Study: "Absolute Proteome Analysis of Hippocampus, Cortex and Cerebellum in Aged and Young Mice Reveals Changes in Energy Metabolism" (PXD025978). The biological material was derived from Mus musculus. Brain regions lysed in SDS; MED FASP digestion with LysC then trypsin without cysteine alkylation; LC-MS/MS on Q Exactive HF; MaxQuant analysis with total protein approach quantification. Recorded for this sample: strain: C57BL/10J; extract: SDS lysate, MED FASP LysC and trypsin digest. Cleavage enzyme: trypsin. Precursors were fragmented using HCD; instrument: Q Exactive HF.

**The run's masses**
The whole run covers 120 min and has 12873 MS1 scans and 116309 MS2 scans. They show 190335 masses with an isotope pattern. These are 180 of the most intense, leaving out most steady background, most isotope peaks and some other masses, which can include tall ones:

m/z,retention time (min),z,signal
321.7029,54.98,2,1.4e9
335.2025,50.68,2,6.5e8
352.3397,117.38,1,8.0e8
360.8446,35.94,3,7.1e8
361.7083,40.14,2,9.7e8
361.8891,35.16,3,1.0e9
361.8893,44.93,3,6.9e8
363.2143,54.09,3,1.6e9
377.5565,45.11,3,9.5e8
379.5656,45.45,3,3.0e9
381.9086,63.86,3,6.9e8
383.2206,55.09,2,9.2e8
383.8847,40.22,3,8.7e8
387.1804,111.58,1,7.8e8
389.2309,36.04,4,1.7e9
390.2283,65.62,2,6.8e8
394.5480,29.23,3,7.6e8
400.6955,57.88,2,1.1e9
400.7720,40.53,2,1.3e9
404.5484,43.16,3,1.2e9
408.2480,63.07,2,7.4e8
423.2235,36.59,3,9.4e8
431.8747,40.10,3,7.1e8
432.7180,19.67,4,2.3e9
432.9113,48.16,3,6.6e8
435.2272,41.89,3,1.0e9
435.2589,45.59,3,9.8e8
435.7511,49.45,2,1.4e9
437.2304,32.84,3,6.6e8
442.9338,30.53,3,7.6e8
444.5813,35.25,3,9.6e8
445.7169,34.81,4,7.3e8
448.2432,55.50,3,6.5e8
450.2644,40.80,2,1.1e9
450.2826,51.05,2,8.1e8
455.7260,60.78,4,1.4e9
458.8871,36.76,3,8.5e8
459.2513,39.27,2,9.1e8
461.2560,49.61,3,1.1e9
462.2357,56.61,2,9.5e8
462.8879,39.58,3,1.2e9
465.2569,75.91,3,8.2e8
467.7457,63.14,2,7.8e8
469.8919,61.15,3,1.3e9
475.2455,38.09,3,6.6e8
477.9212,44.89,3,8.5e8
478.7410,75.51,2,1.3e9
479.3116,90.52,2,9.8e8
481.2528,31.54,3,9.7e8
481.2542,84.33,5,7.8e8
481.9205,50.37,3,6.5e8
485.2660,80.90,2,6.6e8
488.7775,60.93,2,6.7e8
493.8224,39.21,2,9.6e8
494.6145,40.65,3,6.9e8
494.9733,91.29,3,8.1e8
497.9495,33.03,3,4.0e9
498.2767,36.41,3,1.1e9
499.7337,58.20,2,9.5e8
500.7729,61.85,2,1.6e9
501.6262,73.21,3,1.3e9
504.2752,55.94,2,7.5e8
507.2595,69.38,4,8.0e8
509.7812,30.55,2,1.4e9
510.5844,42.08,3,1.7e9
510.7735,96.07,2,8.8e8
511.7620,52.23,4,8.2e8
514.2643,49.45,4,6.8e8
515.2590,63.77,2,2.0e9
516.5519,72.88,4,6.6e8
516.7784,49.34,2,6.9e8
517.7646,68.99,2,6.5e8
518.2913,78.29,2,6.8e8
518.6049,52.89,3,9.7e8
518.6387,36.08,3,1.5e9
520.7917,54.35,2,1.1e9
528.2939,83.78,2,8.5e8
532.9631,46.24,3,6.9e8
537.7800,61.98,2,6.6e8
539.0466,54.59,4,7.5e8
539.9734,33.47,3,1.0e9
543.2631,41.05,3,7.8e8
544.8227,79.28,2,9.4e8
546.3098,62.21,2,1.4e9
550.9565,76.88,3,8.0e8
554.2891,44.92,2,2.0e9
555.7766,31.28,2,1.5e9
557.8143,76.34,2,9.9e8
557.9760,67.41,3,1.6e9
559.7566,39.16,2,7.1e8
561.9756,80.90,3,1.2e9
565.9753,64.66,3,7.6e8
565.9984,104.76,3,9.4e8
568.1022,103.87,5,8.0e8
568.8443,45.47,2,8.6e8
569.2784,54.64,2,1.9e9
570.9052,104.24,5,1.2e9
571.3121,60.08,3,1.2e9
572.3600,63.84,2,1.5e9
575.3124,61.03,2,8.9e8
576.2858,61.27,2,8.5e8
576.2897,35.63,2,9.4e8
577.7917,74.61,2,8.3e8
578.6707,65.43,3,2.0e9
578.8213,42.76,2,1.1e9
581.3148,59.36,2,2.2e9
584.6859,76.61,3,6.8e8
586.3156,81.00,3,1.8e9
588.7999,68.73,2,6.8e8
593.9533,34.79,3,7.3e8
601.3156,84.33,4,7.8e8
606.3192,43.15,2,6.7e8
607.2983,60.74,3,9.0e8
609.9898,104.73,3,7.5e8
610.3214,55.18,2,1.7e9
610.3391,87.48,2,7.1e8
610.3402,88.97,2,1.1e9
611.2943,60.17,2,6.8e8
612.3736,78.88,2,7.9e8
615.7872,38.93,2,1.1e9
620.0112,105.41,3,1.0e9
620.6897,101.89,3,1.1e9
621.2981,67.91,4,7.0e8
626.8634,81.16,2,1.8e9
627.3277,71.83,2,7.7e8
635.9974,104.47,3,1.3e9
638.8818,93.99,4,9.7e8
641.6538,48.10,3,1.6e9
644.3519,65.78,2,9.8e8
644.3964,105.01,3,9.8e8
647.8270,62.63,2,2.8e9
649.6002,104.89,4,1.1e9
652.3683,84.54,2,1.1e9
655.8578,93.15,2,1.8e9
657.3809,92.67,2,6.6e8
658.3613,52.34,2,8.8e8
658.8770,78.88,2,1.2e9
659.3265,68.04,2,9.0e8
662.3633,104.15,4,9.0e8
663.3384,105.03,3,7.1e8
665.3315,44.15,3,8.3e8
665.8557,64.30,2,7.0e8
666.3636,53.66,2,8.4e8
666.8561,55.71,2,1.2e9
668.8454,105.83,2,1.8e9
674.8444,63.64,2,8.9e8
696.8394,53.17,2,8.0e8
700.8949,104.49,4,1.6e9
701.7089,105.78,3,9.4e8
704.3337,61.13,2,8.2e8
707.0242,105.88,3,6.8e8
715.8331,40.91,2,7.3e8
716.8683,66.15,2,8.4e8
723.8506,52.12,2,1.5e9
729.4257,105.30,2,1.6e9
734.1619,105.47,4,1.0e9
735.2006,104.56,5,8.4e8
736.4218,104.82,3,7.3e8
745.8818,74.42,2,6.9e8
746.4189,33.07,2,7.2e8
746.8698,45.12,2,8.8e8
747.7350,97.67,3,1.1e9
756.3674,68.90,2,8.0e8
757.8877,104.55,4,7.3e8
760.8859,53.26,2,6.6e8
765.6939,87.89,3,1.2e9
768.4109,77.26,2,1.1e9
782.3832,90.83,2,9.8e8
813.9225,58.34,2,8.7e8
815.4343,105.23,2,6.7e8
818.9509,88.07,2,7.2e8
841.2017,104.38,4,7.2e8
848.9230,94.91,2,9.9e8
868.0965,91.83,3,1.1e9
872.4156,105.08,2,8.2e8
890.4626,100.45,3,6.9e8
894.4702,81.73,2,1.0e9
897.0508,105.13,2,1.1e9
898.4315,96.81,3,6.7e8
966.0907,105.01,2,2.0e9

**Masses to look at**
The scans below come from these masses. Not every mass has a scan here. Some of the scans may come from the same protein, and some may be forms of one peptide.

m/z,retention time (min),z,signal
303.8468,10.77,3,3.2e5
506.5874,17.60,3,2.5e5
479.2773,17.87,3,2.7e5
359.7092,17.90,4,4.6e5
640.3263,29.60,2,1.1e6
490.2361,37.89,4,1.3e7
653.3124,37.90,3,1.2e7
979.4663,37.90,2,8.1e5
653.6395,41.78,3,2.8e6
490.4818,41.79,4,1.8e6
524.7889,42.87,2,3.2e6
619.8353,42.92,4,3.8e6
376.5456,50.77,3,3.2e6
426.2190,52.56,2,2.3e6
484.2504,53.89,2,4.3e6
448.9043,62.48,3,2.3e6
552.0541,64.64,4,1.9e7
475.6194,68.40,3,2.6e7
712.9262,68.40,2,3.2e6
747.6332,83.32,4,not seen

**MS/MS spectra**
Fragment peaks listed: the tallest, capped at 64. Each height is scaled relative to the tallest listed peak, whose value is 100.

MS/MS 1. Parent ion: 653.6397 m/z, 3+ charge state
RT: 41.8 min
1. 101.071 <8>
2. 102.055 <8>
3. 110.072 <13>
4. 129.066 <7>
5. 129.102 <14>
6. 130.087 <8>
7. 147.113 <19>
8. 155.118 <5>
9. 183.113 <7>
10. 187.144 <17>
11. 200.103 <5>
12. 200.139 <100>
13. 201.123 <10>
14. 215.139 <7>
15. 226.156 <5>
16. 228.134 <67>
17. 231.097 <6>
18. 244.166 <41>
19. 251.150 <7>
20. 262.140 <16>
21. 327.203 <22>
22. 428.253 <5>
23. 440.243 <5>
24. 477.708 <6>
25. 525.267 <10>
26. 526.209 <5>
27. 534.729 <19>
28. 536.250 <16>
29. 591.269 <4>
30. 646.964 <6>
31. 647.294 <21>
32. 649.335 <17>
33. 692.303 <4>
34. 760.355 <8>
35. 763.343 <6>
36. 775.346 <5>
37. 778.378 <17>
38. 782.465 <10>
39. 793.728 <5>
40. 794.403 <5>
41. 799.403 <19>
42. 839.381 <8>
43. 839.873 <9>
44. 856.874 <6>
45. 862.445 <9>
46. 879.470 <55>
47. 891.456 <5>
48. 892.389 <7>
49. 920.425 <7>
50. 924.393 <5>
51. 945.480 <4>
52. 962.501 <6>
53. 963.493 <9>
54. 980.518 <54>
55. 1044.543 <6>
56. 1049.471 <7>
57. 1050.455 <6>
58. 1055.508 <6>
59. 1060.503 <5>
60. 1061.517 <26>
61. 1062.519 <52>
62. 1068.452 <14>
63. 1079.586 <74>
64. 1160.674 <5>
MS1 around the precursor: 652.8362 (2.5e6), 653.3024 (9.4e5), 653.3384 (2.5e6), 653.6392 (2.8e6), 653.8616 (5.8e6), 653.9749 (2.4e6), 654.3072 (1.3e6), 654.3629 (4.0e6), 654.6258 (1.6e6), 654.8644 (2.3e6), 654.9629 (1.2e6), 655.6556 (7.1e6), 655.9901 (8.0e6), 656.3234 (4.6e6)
Potential peptides:
- TGVHHYSGN[Deamidated]NIELGTACGK - medium, 75%
- TGVHHYSGNN[Deamidated]IELGTACGK - very low, 15%
Positional isomers that this scan does not fully resolve.
Ions assigned (best match): 102.055 = E immonium | 110.072 = H immonium | 129.102 = y1-H2O+ | 130.087 = y1-NH3+ | 147.113 = y1+ | 477.708 = b9++ | 534.729 = b10++ | 536.250 = y6+ | 591.269 = b11++ | 649.335 = y7+ | 778.378 = y8+ | 839.381 = b8+ | 891.456 = y9+ | 920.425 = y18-H2O++ | 1068.452 = b10+

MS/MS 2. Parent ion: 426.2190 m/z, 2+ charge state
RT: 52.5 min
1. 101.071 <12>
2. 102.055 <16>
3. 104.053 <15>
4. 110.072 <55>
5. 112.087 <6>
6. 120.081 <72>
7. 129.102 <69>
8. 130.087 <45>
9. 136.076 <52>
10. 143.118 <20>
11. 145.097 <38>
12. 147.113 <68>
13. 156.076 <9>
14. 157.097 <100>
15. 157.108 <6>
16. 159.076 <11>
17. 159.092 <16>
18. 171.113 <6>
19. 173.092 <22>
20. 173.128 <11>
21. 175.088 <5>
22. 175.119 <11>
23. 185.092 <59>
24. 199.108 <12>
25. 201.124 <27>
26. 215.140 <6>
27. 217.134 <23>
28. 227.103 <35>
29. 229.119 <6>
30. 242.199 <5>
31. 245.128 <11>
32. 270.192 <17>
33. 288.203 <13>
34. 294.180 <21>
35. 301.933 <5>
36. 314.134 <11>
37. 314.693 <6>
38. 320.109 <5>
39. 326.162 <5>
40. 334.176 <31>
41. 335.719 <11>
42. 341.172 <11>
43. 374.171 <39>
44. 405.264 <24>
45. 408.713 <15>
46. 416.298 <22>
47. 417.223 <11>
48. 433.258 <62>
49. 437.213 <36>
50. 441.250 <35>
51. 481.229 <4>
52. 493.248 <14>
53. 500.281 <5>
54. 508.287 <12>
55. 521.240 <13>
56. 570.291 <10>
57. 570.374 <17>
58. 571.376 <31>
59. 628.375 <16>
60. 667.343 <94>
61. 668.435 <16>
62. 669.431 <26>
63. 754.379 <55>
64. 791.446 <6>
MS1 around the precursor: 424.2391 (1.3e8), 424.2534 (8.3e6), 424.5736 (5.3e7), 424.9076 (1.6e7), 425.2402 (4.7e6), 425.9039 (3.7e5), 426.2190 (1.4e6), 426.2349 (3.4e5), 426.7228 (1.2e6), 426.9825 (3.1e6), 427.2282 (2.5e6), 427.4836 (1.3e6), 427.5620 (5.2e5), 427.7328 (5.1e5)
Potential peptides:
- PSPEFFK - high, 99%
Ions assigned: 102.055 = E immonium | 120.081 = F immonium | 129.102 = y1-H2O+ | 130.087 = y1-NH3+ | 147.113 = y1+ | 157.097 = a2+ | 185.092 = b2+ | 294.180 = y2+ | 314.134 = internal-SPE | 334.176 = y5++ | 374.171 = internal-PEF | 441.250 = y3+ | 521.240 = internal-PEFF | 570.291 = y4+ | 667.343 = y5+ | 754.379 = y6+

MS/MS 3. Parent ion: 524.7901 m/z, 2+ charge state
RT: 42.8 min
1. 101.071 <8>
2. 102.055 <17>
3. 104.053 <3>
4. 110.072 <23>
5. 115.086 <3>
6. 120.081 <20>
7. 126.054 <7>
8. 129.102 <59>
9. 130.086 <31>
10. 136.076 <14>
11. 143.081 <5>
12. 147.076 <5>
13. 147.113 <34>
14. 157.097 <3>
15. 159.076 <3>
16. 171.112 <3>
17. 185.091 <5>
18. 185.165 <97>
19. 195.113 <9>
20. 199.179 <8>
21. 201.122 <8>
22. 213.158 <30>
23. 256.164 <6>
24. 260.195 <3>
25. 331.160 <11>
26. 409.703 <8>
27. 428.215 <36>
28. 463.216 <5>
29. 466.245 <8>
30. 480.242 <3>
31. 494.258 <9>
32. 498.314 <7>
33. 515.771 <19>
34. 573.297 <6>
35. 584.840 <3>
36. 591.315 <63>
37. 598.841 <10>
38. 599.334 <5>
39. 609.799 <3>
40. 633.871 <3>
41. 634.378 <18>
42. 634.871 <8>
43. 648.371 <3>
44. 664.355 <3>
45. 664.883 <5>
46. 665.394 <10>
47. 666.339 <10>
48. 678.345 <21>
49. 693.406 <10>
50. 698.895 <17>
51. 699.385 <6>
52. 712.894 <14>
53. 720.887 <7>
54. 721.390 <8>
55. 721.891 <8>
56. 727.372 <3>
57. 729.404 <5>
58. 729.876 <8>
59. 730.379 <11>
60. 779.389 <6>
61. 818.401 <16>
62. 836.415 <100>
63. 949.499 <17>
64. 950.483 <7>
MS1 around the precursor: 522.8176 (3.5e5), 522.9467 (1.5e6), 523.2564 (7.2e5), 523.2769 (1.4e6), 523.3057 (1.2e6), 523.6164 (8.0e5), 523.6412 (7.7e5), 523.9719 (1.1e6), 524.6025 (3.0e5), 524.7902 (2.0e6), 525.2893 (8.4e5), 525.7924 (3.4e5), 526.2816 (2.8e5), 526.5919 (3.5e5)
Potential peptides:
- VLGTSPPSYK - high, 99%
Ions assigned: 129.102 = y1-H2O+ | 130.086 = y1-NH3+ | 136.076 = Y immonium | 147.113 = y1+ | 157.097 = internal-SP-CO | 159.076 = internal-GT | 171.112 = internal-LG | 185.091 = internal-SP | 185.165 = a2+ | 195.113 = internal-PP | 213.158 = b2+ | 331.160 = y6-NH3++ | 409.703 = y8-H2O++ | 466.245 = y9-H2O++ | 494.258 = y4+ | 573.297 = y5-H2O+ | 591.315 = y5+ | 678.345 = y6+ | 721.390 = b8-H2O+ | 779.389 = y7+ | 818.401 = y8-H2O+ | 836.415 = y8+ | 949.499 = y9+

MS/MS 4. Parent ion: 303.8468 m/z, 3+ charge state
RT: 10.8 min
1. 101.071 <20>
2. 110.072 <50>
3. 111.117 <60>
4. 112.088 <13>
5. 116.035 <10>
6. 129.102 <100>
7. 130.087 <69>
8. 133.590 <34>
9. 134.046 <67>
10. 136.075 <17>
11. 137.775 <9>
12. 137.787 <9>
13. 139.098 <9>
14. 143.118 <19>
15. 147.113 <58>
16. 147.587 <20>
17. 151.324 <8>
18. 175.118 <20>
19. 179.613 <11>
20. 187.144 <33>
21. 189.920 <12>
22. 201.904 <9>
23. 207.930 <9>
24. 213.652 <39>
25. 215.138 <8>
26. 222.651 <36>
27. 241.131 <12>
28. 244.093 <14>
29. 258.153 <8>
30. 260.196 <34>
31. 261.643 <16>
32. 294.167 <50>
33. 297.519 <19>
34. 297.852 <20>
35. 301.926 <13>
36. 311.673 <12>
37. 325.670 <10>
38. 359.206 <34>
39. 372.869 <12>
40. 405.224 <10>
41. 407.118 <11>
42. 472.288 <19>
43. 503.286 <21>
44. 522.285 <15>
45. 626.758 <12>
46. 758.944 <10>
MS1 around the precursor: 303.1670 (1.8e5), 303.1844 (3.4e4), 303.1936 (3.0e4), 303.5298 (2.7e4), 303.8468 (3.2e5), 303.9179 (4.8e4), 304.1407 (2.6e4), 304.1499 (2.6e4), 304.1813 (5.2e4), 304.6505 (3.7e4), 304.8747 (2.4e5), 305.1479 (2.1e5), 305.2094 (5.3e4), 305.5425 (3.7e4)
Potential peptides:
- RHIDQLK - high, 98%
Ions assigned: 101.071 = Q immonium | 110.072 = H immonium | 112.088 = R-NH3 immonium | 129.102 = y1-H2O+ | 130.087 = y1-NH3+ | 147.113 = y1+ | 147.587 = b2++ | 260.196 = y2+ | 261.643 = b4++ | 294.167 = b2+ | 325.670 = b5++ | 503.286 = y4+ | 522.285 = b4+

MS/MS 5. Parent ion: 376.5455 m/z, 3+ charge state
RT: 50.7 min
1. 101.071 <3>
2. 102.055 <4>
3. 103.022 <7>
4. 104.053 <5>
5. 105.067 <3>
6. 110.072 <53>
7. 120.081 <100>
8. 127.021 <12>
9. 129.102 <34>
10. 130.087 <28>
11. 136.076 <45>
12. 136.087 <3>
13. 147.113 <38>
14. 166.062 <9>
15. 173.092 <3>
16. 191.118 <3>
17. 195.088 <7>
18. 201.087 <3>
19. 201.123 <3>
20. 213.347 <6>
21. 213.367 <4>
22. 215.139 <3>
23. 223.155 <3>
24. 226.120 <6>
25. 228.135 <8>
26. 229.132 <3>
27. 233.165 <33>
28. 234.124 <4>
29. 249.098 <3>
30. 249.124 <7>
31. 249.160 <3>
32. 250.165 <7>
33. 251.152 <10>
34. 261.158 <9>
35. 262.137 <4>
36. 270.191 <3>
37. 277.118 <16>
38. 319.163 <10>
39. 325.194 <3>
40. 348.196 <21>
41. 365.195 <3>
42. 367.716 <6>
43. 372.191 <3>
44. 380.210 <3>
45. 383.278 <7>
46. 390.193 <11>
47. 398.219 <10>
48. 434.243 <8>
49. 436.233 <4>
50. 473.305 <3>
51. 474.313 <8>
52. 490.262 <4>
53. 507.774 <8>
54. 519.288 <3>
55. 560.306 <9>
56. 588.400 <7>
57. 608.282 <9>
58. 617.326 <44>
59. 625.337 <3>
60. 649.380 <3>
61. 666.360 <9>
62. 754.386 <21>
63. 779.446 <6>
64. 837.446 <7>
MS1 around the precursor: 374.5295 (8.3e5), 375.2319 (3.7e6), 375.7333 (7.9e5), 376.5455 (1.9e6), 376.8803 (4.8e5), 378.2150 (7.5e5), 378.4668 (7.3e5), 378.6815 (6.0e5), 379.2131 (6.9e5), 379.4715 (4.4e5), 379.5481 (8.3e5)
Potential peptides:
- LFIHGGLAGDK - high, 99%
Ions assigned: 110.072 = H immonium | 120.081 = F immonium | 129.102 = y1-H2O+ | 130.087 = y1-NH3+ | 147.113 = y1+ | 195.088 = internal-HG | 223.155 = internal-IH-CO | 228.135 = internal-GGL | 233.165 = a2+ | 251.152 = internal-IH | 261.158 = b2+ | 262.137 = y2+ | 319.163 = y3+ | 365.195 = internal-IHGG | 372.191 = y4-H2O+ | 390.193 = y4+ | 398.219 = internal-FIH | 434.243 = y9++ | 507.774 = y10++ | 560.306 = y6+ | 617.326 = y7+ | 625.337 = b6+ | 754.386 = y8+

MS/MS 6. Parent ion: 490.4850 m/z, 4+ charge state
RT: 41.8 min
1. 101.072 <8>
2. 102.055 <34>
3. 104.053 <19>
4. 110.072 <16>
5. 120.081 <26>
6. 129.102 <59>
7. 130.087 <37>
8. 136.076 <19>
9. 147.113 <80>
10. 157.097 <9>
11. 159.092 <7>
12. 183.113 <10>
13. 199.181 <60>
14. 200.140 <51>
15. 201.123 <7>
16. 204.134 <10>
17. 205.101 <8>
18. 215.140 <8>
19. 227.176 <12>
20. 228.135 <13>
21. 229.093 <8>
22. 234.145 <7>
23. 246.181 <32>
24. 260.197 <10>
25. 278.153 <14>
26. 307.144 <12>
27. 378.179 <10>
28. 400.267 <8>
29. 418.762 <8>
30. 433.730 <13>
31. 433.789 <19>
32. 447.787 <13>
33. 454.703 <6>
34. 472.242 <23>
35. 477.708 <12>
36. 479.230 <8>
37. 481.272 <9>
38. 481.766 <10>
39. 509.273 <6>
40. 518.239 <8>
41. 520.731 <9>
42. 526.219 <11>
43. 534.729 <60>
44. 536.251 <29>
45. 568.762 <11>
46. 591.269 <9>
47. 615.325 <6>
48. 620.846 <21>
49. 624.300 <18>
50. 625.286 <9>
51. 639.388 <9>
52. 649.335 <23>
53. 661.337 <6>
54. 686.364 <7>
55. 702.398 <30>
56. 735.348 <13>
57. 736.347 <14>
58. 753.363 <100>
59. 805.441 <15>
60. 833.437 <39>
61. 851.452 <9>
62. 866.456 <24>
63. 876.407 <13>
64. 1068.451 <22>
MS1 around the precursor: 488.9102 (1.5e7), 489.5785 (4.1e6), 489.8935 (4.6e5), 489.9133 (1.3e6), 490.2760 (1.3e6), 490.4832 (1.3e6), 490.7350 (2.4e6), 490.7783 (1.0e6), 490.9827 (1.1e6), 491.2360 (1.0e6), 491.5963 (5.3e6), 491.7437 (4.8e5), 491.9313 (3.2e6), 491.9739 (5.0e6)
Potential peptides:
- TGVHHYSGN[Deamidated]NIELGTACGK - medium, 65%
- TGVHHYSGNN[Deamidated]IELGTACGK - very low, 15%
Positional isomers that this scan does not fully resolve.
Ions assigned (best match): 102.055 = E immonium | 110.072 = H immonium | 129.102 = y1-H2O+ | 130.087 = y1-NH3+ | 136.076 = Y immonium | 147.113 = y1+ | 204.134 = y2+ | 307.144 = y3+ | 378.179 = y4+ | 477.708 = b9++ | 479.230 = y5+ | 518.239 = y6-H2O+ | 526.219 = b10-NH3++ | 534.729 = b10++ | 536.251 = y6+ | 591.269 = b11++ | 649.335 = y7+ | 1068.451 = b10+

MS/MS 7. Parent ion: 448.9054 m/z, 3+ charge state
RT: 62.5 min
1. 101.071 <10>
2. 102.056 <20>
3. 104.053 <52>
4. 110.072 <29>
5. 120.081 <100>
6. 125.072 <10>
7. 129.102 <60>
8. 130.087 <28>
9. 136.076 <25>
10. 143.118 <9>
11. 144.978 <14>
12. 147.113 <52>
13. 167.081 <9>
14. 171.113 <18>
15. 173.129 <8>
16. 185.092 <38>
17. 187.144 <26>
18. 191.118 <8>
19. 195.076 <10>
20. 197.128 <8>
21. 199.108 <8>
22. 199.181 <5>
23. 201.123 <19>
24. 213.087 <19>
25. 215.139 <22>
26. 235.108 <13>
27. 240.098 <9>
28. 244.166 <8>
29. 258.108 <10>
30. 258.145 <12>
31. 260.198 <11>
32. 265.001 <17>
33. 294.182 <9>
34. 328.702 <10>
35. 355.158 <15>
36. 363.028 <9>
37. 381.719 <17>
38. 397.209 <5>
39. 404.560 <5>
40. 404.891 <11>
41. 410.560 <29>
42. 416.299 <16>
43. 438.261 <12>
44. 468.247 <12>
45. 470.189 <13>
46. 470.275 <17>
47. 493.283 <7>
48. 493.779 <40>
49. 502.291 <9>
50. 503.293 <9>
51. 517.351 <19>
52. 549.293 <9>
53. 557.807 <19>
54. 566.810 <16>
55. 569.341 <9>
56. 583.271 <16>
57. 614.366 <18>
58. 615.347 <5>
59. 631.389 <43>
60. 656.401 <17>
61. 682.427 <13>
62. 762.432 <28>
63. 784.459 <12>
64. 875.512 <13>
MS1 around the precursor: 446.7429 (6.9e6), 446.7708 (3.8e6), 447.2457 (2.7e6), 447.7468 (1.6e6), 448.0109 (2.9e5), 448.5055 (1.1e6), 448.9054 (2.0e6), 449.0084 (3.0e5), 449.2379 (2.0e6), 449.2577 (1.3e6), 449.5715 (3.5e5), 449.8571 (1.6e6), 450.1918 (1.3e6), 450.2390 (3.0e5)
Potential peptides:
- DPEQLMNTLRK - high, 99%
Ions assigned: 101.071 = Q immonium | 102.056 = E immonium | 104.053 = M immonium | 129.102 = y1-H2O+ | 130.087 = y1-NH3+ | 147.113 = y1+ | 185.092 = a2+ | 187.144 = internal-TL-CO | 195.076 = b2-H2O+ | 197.128 = internal-TL-H2O | 213.087 = b2+ | 215.139 = internal-TL | 240.098 = internal-EQ-H2O | 258.108 = internal-EQ | 381.719 = y6++ | 410.560 = y10+++ | 416.299 = y3+ | 438.261 = y7++ | 468.247 = internal-PEQL | 470.189 = b4+ | 493.283 = y8-H2O++ | 493.779 = y8-NH3++ | 502.291 = y8++ | 517.351 = y4+ | 557.807 = y9-H2O++ | 566.810 = y9++ | 583.271 = b5+ | 614.366 = y5-NH3+ | 631.389 = y5+ | 762.432 = y6+ | 875.512 = y7+

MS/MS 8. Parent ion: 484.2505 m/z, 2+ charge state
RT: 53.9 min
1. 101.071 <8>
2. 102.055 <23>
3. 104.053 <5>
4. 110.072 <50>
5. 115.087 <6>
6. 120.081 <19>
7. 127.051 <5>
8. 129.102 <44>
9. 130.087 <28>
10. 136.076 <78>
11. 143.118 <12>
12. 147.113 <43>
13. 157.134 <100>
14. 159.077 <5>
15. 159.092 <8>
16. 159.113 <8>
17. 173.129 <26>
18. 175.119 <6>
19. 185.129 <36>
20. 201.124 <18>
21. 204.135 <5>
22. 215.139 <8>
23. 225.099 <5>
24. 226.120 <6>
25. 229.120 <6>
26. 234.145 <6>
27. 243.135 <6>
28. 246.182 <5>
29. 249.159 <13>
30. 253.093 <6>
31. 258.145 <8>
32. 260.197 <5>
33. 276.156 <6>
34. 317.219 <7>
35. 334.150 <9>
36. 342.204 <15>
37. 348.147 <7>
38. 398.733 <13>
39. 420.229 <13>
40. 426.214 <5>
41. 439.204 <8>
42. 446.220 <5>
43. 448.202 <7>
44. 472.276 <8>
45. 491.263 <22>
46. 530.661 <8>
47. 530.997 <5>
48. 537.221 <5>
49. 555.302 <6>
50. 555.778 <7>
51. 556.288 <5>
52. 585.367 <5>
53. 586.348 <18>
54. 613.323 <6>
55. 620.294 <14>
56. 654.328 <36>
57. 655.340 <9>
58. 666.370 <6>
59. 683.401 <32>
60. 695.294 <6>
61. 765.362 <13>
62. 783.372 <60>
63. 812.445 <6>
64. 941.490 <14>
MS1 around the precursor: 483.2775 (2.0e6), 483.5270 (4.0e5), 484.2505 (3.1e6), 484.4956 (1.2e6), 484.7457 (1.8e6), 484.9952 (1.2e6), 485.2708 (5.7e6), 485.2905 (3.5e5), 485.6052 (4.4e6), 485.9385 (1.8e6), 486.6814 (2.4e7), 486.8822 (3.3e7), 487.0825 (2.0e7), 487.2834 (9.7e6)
Potential peptides:
- ALEYACGIK - high, 99%
Ions assigned: 102.055 = E immonium | 129.102 = y1-H2O+ | 130.087 = y1-NH3+ | 136.076 = Y immonium | 147.113 = y1+ | 157.134 = a2+ | 185.129 = b2+ | 215.139 = internal-LE-CO | 243.135 = internal-LE | 260.197 = y2+ | 317.219 = y3+ | 420.229 = y4+ | 491.263 = y5+ | 654.328 = y6+ | 765.362 = y7-H2O+ | 783.372 = y7+
Probable co-eluting peptide: ASHDFHVTVEEPPRWK/4 at m/z 484.49, with 159.077 = b2+ | 586.348 = y4+ | 683.401 = y5+ | 695.294 = b6+ | 812.445 = y6+ | 941.490 = y7+

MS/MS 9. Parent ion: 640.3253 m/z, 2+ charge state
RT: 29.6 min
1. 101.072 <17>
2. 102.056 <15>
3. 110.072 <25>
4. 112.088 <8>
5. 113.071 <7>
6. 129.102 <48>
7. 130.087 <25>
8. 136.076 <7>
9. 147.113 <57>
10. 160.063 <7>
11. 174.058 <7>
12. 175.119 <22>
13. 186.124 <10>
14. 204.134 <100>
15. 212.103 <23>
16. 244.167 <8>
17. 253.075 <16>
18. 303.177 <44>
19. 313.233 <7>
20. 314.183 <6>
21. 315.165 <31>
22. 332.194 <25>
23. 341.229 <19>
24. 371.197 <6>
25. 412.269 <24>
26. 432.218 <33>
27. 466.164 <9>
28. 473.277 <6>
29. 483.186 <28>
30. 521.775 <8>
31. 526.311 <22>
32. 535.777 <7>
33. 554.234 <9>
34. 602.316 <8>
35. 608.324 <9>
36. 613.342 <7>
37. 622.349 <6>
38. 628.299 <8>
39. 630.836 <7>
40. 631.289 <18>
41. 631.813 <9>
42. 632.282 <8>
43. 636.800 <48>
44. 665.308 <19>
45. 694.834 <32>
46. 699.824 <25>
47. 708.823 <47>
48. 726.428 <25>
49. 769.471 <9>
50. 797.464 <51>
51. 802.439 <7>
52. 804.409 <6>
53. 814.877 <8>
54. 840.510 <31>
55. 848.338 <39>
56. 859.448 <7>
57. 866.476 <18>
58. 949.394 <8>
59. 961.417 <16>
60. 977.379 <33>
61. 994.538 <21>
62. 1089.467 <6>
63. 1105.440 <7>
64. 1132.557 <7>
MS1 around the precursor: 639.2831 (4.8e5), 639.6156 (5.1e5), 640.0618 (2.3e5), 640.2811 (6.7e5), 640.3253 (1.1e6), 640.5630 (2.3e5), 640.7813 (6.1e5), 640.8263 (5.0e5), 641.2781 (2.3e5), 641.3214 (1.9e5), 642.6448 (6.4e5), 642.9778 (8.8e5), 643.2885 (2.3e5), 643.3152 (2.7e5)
Potential peptides: unassigned

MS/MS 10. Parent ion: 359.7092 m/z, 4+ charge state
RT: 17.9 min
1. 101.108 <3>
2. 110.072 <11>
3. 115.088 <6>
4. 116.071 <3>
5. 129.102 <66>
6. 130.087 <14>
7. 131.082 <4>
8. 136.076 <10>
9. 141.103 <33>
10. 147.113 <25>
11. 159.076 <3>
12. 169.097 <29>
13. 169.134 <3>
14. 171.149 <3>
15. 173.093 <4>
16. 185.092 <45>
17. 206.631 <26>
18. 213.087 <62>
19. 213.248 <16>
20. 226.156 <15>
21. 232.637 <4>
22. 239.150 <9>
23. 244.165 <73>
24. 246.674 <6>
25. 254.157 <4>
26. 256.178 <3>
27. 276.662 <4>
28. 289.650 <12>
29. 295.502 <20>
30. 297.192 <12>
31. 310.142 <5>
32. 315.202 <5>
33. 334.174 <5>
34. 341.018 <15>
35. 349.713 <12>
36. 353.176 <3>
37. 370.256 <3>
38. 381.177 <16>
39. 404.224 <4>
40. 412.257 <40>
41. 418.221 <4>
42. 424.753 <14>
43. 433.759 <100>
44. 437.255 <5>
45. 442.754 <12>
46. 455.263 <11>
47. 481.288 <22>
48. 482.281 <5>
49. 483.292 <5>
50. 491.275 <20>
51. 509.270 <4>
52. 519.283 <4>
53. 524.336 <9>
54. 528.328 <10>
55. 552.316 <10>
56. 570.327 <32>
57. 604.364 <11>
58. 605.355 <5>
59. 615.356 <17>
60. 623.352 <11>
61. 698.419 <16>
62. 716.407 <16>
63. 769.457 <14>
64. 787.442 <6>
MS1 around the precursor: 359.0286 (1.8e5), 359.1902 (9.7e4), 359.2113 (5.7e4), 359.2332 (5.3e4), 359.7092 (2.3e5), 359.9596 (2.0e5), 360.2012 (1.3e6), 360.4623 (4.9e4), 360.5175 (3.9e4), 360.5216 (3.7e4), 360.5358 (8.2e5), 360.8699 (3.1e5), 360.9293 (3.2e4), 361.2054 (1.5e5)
Potential peptides:
- VRPQAPATSGARPK - high, 98%
Ions assigned: 101.108 = K immonium | 129.102 = y1-H2O+ | 130.087 = y1-NH3+ | 147.113 = y1+ | 226.156 = y2-H2O+ | 232.637 = b4-NH3++ | 239.150 = b2-NH3+ | 244.165 = y2+ | 256.178 = b2+ | 276.662 = b5++ | 295.502 = y9+++ | 442.754 = y9++ | 481.288 = b4+ | 528.328 = y5+ | 552.316 = b5+ | 615.356 = y6+ | 716.407 = y7+ | 787.442 = y8+

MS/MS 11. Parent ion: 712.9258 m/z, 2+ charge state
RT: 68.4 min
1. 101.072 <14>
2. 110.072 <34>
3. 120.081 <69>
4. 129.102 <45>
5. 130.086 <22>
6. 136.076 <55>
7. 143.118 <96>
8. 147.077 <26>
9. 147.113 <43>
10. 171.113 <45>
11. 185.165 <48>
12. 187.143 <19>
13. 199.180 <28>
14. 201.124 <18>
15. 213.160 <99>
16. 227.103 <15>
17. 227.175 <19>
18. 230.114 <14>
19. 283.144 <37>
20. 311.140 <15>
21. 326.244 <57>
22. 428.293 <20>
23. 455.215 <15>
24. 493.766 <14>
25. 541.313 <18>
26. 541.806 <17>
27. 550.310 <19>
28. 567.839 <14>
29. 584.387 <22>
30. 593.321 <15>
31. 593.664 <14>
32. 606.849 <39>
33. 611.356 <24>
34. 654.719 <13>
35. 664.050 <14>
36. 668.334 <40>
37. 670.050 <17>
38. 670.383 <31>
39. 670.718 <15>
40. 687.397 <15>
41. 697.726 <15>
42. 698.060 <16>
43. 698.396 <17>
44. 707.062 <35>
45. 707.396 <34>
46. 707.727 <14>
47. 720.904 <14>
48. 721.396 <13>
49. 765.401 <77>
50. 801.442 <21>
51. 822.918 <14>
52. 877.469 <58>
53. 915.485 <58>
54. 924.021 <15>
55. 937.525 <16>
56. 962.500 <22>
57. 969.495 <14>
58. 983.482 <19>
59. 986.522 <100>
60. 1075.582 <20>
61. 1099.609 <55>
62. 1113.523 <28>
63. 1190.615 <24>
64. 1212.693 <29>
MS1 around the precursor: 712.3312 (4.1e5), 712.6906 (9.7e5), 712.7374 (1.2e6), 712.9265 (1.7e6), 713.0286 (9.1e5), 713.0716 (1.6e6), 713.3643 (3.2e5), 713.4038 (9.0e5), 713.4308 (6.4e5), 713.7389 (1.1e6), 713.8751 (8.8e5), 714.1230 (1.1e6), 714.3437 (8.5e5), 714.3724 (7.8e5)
Potential peptides:
- LVILANNCPALRK - high, 99%
Ions assigned: 129.102 = y1-H2O+ | 130.086 = y1-NH3+ | 147.113 = y1+ | 185.165 = a2+ | 213.160 = b2+ | 326.244 = b3+ | 493.766 = y9++ | 550.310 = y10++ | 584.387 = y5+ | 606.849 = y11++ | 687.397 = y6+ | 801.442 = y7+ | 915.485 = y8+ | 969.495 = y9-NH3+ | 986.522 = y9+ | 1099.609 = y10+ | 1212.693 = y11+

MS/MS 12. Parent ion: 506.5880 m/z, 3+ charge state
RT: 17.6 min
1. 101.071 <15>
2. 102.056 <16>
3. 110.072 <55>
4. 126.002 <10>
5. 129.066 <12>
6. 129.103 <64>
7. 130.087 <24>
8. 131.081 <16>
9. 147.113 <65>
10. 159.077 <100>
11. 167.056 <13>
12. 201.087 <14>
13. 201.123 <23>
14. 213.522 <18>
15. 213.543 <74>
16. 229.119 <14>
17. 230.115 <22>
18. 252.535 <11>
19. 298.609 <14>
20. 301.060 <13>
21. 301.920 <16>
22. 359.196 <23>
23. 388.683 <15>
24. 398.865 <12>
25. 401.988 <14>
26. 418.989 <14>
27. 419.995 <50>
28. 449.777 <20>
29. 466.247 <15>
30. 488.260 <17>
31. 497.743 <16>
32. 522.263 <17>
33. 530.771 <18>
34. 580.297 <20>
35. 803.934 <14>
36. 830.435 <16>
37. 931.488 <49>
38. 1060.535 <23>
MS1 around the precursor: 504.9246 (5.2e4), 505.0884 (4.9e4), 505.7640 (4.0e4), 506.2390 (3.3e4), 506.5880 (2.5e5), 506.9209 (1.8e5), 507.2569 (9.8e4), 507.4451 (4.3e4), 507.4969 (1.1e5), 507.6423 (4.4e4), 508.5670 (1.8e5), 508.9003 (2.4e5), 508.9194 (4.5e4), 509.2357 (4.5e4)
Potential peptides:
- TGAEVETGSQAKPDK - high, 99%
Ions assigned: 101.071 = Q immonium | 102.056 = E immonium | 129.066 = internal-GA | 129.103 = y1-H2O+ | 130.087 = y1-NH3+ | 131.081 = a2+ | 147.113 = y1+ | 159.077 = b2+ | 201.087 = internal-AE | 201.123 = internal-EV-CO | 229.119 = internal-EV | 230.115 = b3+ | 359.196 = y3+ | 466.247 = y9++ | 522.263 = y10-NH3++ | 530.771 = y10++ | 580.297 = y11++ | 830.435 = y8+ | 931.488 = y9+ | 1060.535 = y10+

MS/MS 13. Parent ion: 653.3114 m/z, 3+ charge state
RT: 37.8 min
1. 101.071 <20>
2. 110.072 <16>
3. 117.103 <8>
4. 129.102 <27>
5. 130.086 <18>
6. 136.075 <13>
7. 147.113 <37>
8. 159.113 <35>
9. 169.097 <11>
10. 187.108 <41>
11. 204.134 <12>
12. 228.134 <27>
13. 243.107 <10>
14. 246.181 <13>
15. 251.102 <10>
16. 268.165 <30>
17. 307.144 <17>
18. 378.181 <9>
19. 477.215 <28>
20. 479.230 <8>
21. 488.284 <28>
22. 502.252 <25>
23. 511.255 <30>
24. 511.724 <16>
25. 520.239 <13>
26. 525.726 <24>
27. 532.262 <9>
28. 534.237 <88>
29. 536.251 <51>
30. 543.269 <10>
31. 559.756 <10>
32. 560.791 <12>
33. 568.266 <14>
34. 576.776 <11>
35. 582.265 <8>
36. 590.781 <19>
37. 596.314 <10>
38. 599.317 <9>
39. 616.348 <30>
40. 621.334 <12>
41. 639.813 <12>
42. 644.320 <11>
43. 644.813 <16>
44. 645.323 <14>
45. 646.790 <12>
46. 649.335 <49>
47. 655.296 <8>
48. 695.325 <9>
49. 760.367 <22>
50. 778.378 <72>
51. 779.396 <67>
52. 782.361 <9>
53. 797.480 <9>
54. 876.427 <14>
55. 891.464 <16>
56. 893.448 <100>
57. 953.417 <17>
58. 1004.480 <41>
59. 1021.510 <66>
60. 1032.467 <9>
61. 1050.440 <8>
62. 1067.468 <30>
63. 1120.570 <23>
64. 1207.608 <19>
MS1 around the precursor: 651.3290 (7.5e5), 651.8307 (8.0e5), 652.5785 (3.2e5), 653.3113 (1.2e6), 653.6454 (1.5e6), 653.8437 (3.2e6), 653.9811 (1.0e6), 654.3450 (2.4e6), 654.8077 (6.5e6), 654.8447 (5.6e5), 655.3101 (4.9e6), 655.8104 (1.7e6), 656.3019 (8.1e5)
Potential peptides:
- TGVHHYSGNNIELGTACGK - high, 99%
Ions assigned: 110.072 = H immonium | 129.102 = y1-H2O+ | 130.086 = y1-NH3+ | 136.075 = Y immonium | 147.113 = y1+ | 187.108 = y2-NH3+ | 204.134 = y2+ | 228.134 = internal-NI | 251.102 = internal-YS | 307.144 = y3+ | 378.181 = y4+ | 477.215 = b9++ | 479.230 = y5+ | 525.726 = b10-NH3++ | 532.262 = b5+ | 534.237 = b10++ | 536.251 = y6+ | 582.265 = b11-NH3++ | 590.781 = b11++ | 646.790 = b12-NH3++ | 649.335 = y7+ | 655.296 = b12++ | 695.325 = b6+ | 760.367 = y8-H2O+ | 778.378 = y8+ | 782.361 = b7+ | 891.464 = y9+ | 953.417 = b9+ | 1050.440 = b10-NH3+ | 1067.468 = b10+

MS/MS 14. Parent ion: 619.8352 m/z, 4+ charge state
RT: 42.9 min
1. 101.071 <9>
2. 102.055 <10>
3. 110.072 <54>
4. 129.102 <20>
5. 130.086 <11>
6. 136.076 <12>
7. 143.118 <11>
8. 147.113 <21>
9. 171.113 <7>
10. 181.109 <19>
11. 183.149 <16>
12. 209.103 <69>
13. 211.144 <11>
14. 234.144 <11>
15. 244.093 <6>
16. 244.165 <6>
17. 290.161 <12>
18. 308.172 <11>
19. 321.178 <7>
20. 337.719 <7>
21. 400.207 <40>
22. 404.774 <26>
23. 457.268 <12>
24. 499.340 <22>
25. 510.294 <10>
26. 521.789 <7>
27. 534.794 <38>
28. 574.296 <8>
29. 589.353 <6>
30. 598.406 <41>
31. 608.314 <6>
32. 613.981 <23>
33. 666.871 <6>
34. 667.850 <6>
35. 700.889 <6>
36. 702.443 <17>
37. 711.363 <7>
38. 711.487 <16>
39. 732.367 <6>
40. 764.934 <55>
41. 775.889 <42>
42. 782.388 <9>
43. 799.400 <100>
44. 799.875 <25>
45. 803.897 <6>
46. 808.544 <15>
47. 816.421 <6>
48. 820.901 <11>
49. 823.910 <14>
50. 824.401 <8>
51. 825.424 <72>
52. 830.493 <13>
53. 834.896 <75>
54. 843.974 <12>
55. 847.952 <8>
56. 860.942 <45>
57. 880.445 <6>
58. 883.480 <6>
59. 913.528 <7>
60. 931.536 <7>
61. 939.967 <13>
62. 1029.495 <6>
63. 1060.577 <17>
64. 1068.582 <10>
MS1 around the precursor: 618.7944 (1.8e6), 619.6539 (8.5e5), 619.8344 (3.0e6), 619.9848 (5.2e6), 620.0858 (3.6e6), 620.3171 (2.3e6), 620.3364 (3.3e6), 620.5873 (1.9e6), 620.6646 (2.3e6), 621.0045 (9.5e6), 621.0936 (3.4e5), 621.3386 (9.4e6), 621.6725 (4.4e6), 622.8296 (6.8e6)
Potential peptides:
- KPQEEVAGGAERESEAPLVVRPK - fairly high, 90%
Ions assigned: 101.071 = Q immonium | 102.055 = E immonium | 129.102 = y1-H2O+ | 130.086 = y1-NH3+ | 147.113 = y1+ | 244.165 = y2+ | 404.774 = y7++ | 499.340 = y4+ | 598.406 = y5+ | 711.363 = b6+ | 711.487 = y6+ | 808.544 = y7+ | 834.896 = b16++ | 847.952 = y16++ | 883.480 = y17++ | 939.967 = b18++

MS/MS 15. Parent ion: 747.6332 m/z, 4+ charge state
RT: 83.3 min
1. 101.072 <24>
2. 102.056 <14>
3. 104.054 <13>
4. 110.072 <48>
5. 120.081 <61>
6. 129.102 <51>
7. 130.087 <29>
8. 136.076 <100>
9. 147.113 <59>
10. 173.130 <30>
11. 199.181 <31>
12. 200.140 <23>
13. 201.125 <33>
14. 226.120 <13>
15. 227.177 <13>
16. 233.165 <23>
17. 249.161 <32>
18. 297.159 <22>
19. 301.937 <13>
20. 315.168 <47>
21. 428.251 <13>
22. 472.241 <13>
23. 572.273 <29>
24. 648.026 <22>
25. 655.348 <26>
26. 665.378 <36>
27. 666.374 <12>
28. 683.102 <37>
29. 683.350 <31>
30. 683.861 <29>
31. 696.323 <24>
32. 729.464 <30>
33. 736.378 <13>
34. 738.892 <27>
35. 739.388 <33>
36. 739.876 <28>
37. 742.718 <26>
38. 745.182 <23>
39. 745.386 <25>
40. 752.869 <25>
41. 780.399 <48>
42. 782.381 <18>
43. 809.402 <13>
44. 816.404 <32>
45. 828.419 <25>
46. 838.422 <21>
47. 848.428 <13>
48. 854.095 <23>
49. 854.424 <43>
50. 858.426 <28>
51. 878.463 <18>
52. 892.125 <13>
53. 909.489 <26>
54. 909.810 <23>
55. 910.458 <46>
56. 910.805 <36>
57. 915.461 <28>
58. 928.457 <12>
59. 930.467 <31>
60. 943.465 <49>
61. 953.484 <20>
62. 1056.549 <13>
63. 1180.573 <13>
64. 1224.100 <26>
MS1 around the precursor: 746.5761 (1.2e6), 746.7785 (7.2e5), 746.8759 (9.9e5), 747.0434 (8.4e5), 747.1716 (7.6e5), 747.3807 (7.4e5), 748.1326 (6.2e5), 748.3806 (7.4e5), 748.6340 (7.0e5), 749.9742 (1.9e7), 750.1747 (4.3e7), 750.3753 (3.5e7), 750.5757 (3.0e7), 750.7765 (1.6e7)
Potential peptides:
- ISNLLSDYGYHLRGNEVLYN[Deamidated]GFTGRK - fairly high, 90%
Ions assigned: 102.056 = E immonium | 110.072 = H immonium | 120.081 = F immonium | 129.102 = y1-H2O+ | 130.087 = y1-NH3+ | 136.076 = Y immonium | 147.113 = y1+ | 173.130 = a2+ | 201.125 = b2+ | 297.159 = b3-H2O+ | 315.168 = b3+ | 428.251 = b4+ | 472.241 = y8++ | 665.378 = y6+ | 780.399 = y7+ | 816.404 = y21+++ | 854.095 = y22+++ | 854.424 = y22+++ M+1 | 943.465 = y8+ | 1056.549 = y9+ | 1180.573 = y20++ | 1224.100 = y21++

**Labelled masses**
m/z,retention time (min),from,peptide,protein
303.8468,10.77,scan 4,RHIDQLK,Polr2b
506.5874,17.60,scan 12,TGAEVETGSQAKPDK,Gprasp2
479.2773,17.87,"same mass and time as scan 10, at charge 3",VRPQAPATSGARPK,Gprasp2
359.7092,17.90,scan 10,VRPQAPATSGARPK,Gprasp2
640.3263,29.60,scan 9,unassigned,-
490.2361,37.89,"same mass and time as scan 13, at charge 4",TGVHHYSGNNIELGTACGK,Rpl30
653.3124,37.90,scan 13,TGVHHYSGNNIELGTACGK,Rpl30
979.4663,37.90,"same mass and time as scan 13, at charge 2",TGVHHYSGNNIELGTACGK,Rpl30
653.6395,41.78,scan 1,TGVHHYSGN[Deamidated]NIELGTACGK (site uncertain),Rpl30
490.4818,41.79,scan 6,TGVHHYSGN[Deamidated]NIELGTACGK (uncertain),"Rpl30, if the peptide is right"
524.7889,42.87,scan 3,VLGTSPPSYK,Hapln2
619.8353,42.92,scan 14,KPQEEVAGGAERESEAPLVVRPK,Gprasp2
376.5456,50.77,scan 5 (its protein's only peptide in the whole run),LFIHGGLAGDK,Rabepk (rests on one peptide)
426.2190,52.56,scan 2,PSPEFFK,Lhpp
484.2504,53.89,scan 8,ALEYACGIK,Lhpp
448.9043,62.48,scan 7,DPEQLMNTLRK,Polr2b
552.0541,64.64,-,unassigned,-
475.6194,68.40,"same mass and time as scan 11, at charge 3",LVILANNCPALRK,Rpl30
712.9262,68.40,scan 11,LVILANNCPALRK,Rpl30
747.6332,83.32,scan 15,ISNLLSDYGYHLRGNEVLYN[Deamidated]GFTGRK,Polr2b

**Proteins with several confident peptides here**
- Scans 1, 11 and 13: 2 peptides of Large ribosomal subunit protein eL30 (Rpl30, P62889). These scans cover residues 45-57 and 69-87 of its 115 residues. Scan 6 may belong here too.
- Scans 2 and 8: 2 peptides of Phospholysine phosphohistidine inorganic pyrophosphate phosphatase (Lhpp, Q9D7I5). These scans cover residues 175-183 and 190-196 of its 270 residues.
- Scans 4, 7 and 15: 3 peptides of DNA-directed RNA polymerase II subunit RPB2 (Polr2b, Q8CFI7). These scans cover residues 579-589, 638-644 and 1011-1036 of its 1174 residues.
- Scans 10, 12 and 14: 3 peptides of G-protein coupled receptor-associated sorting protein 2 (Gprasp2, Q8BUY8). These scans cover residues 2-53 of its 826 residues.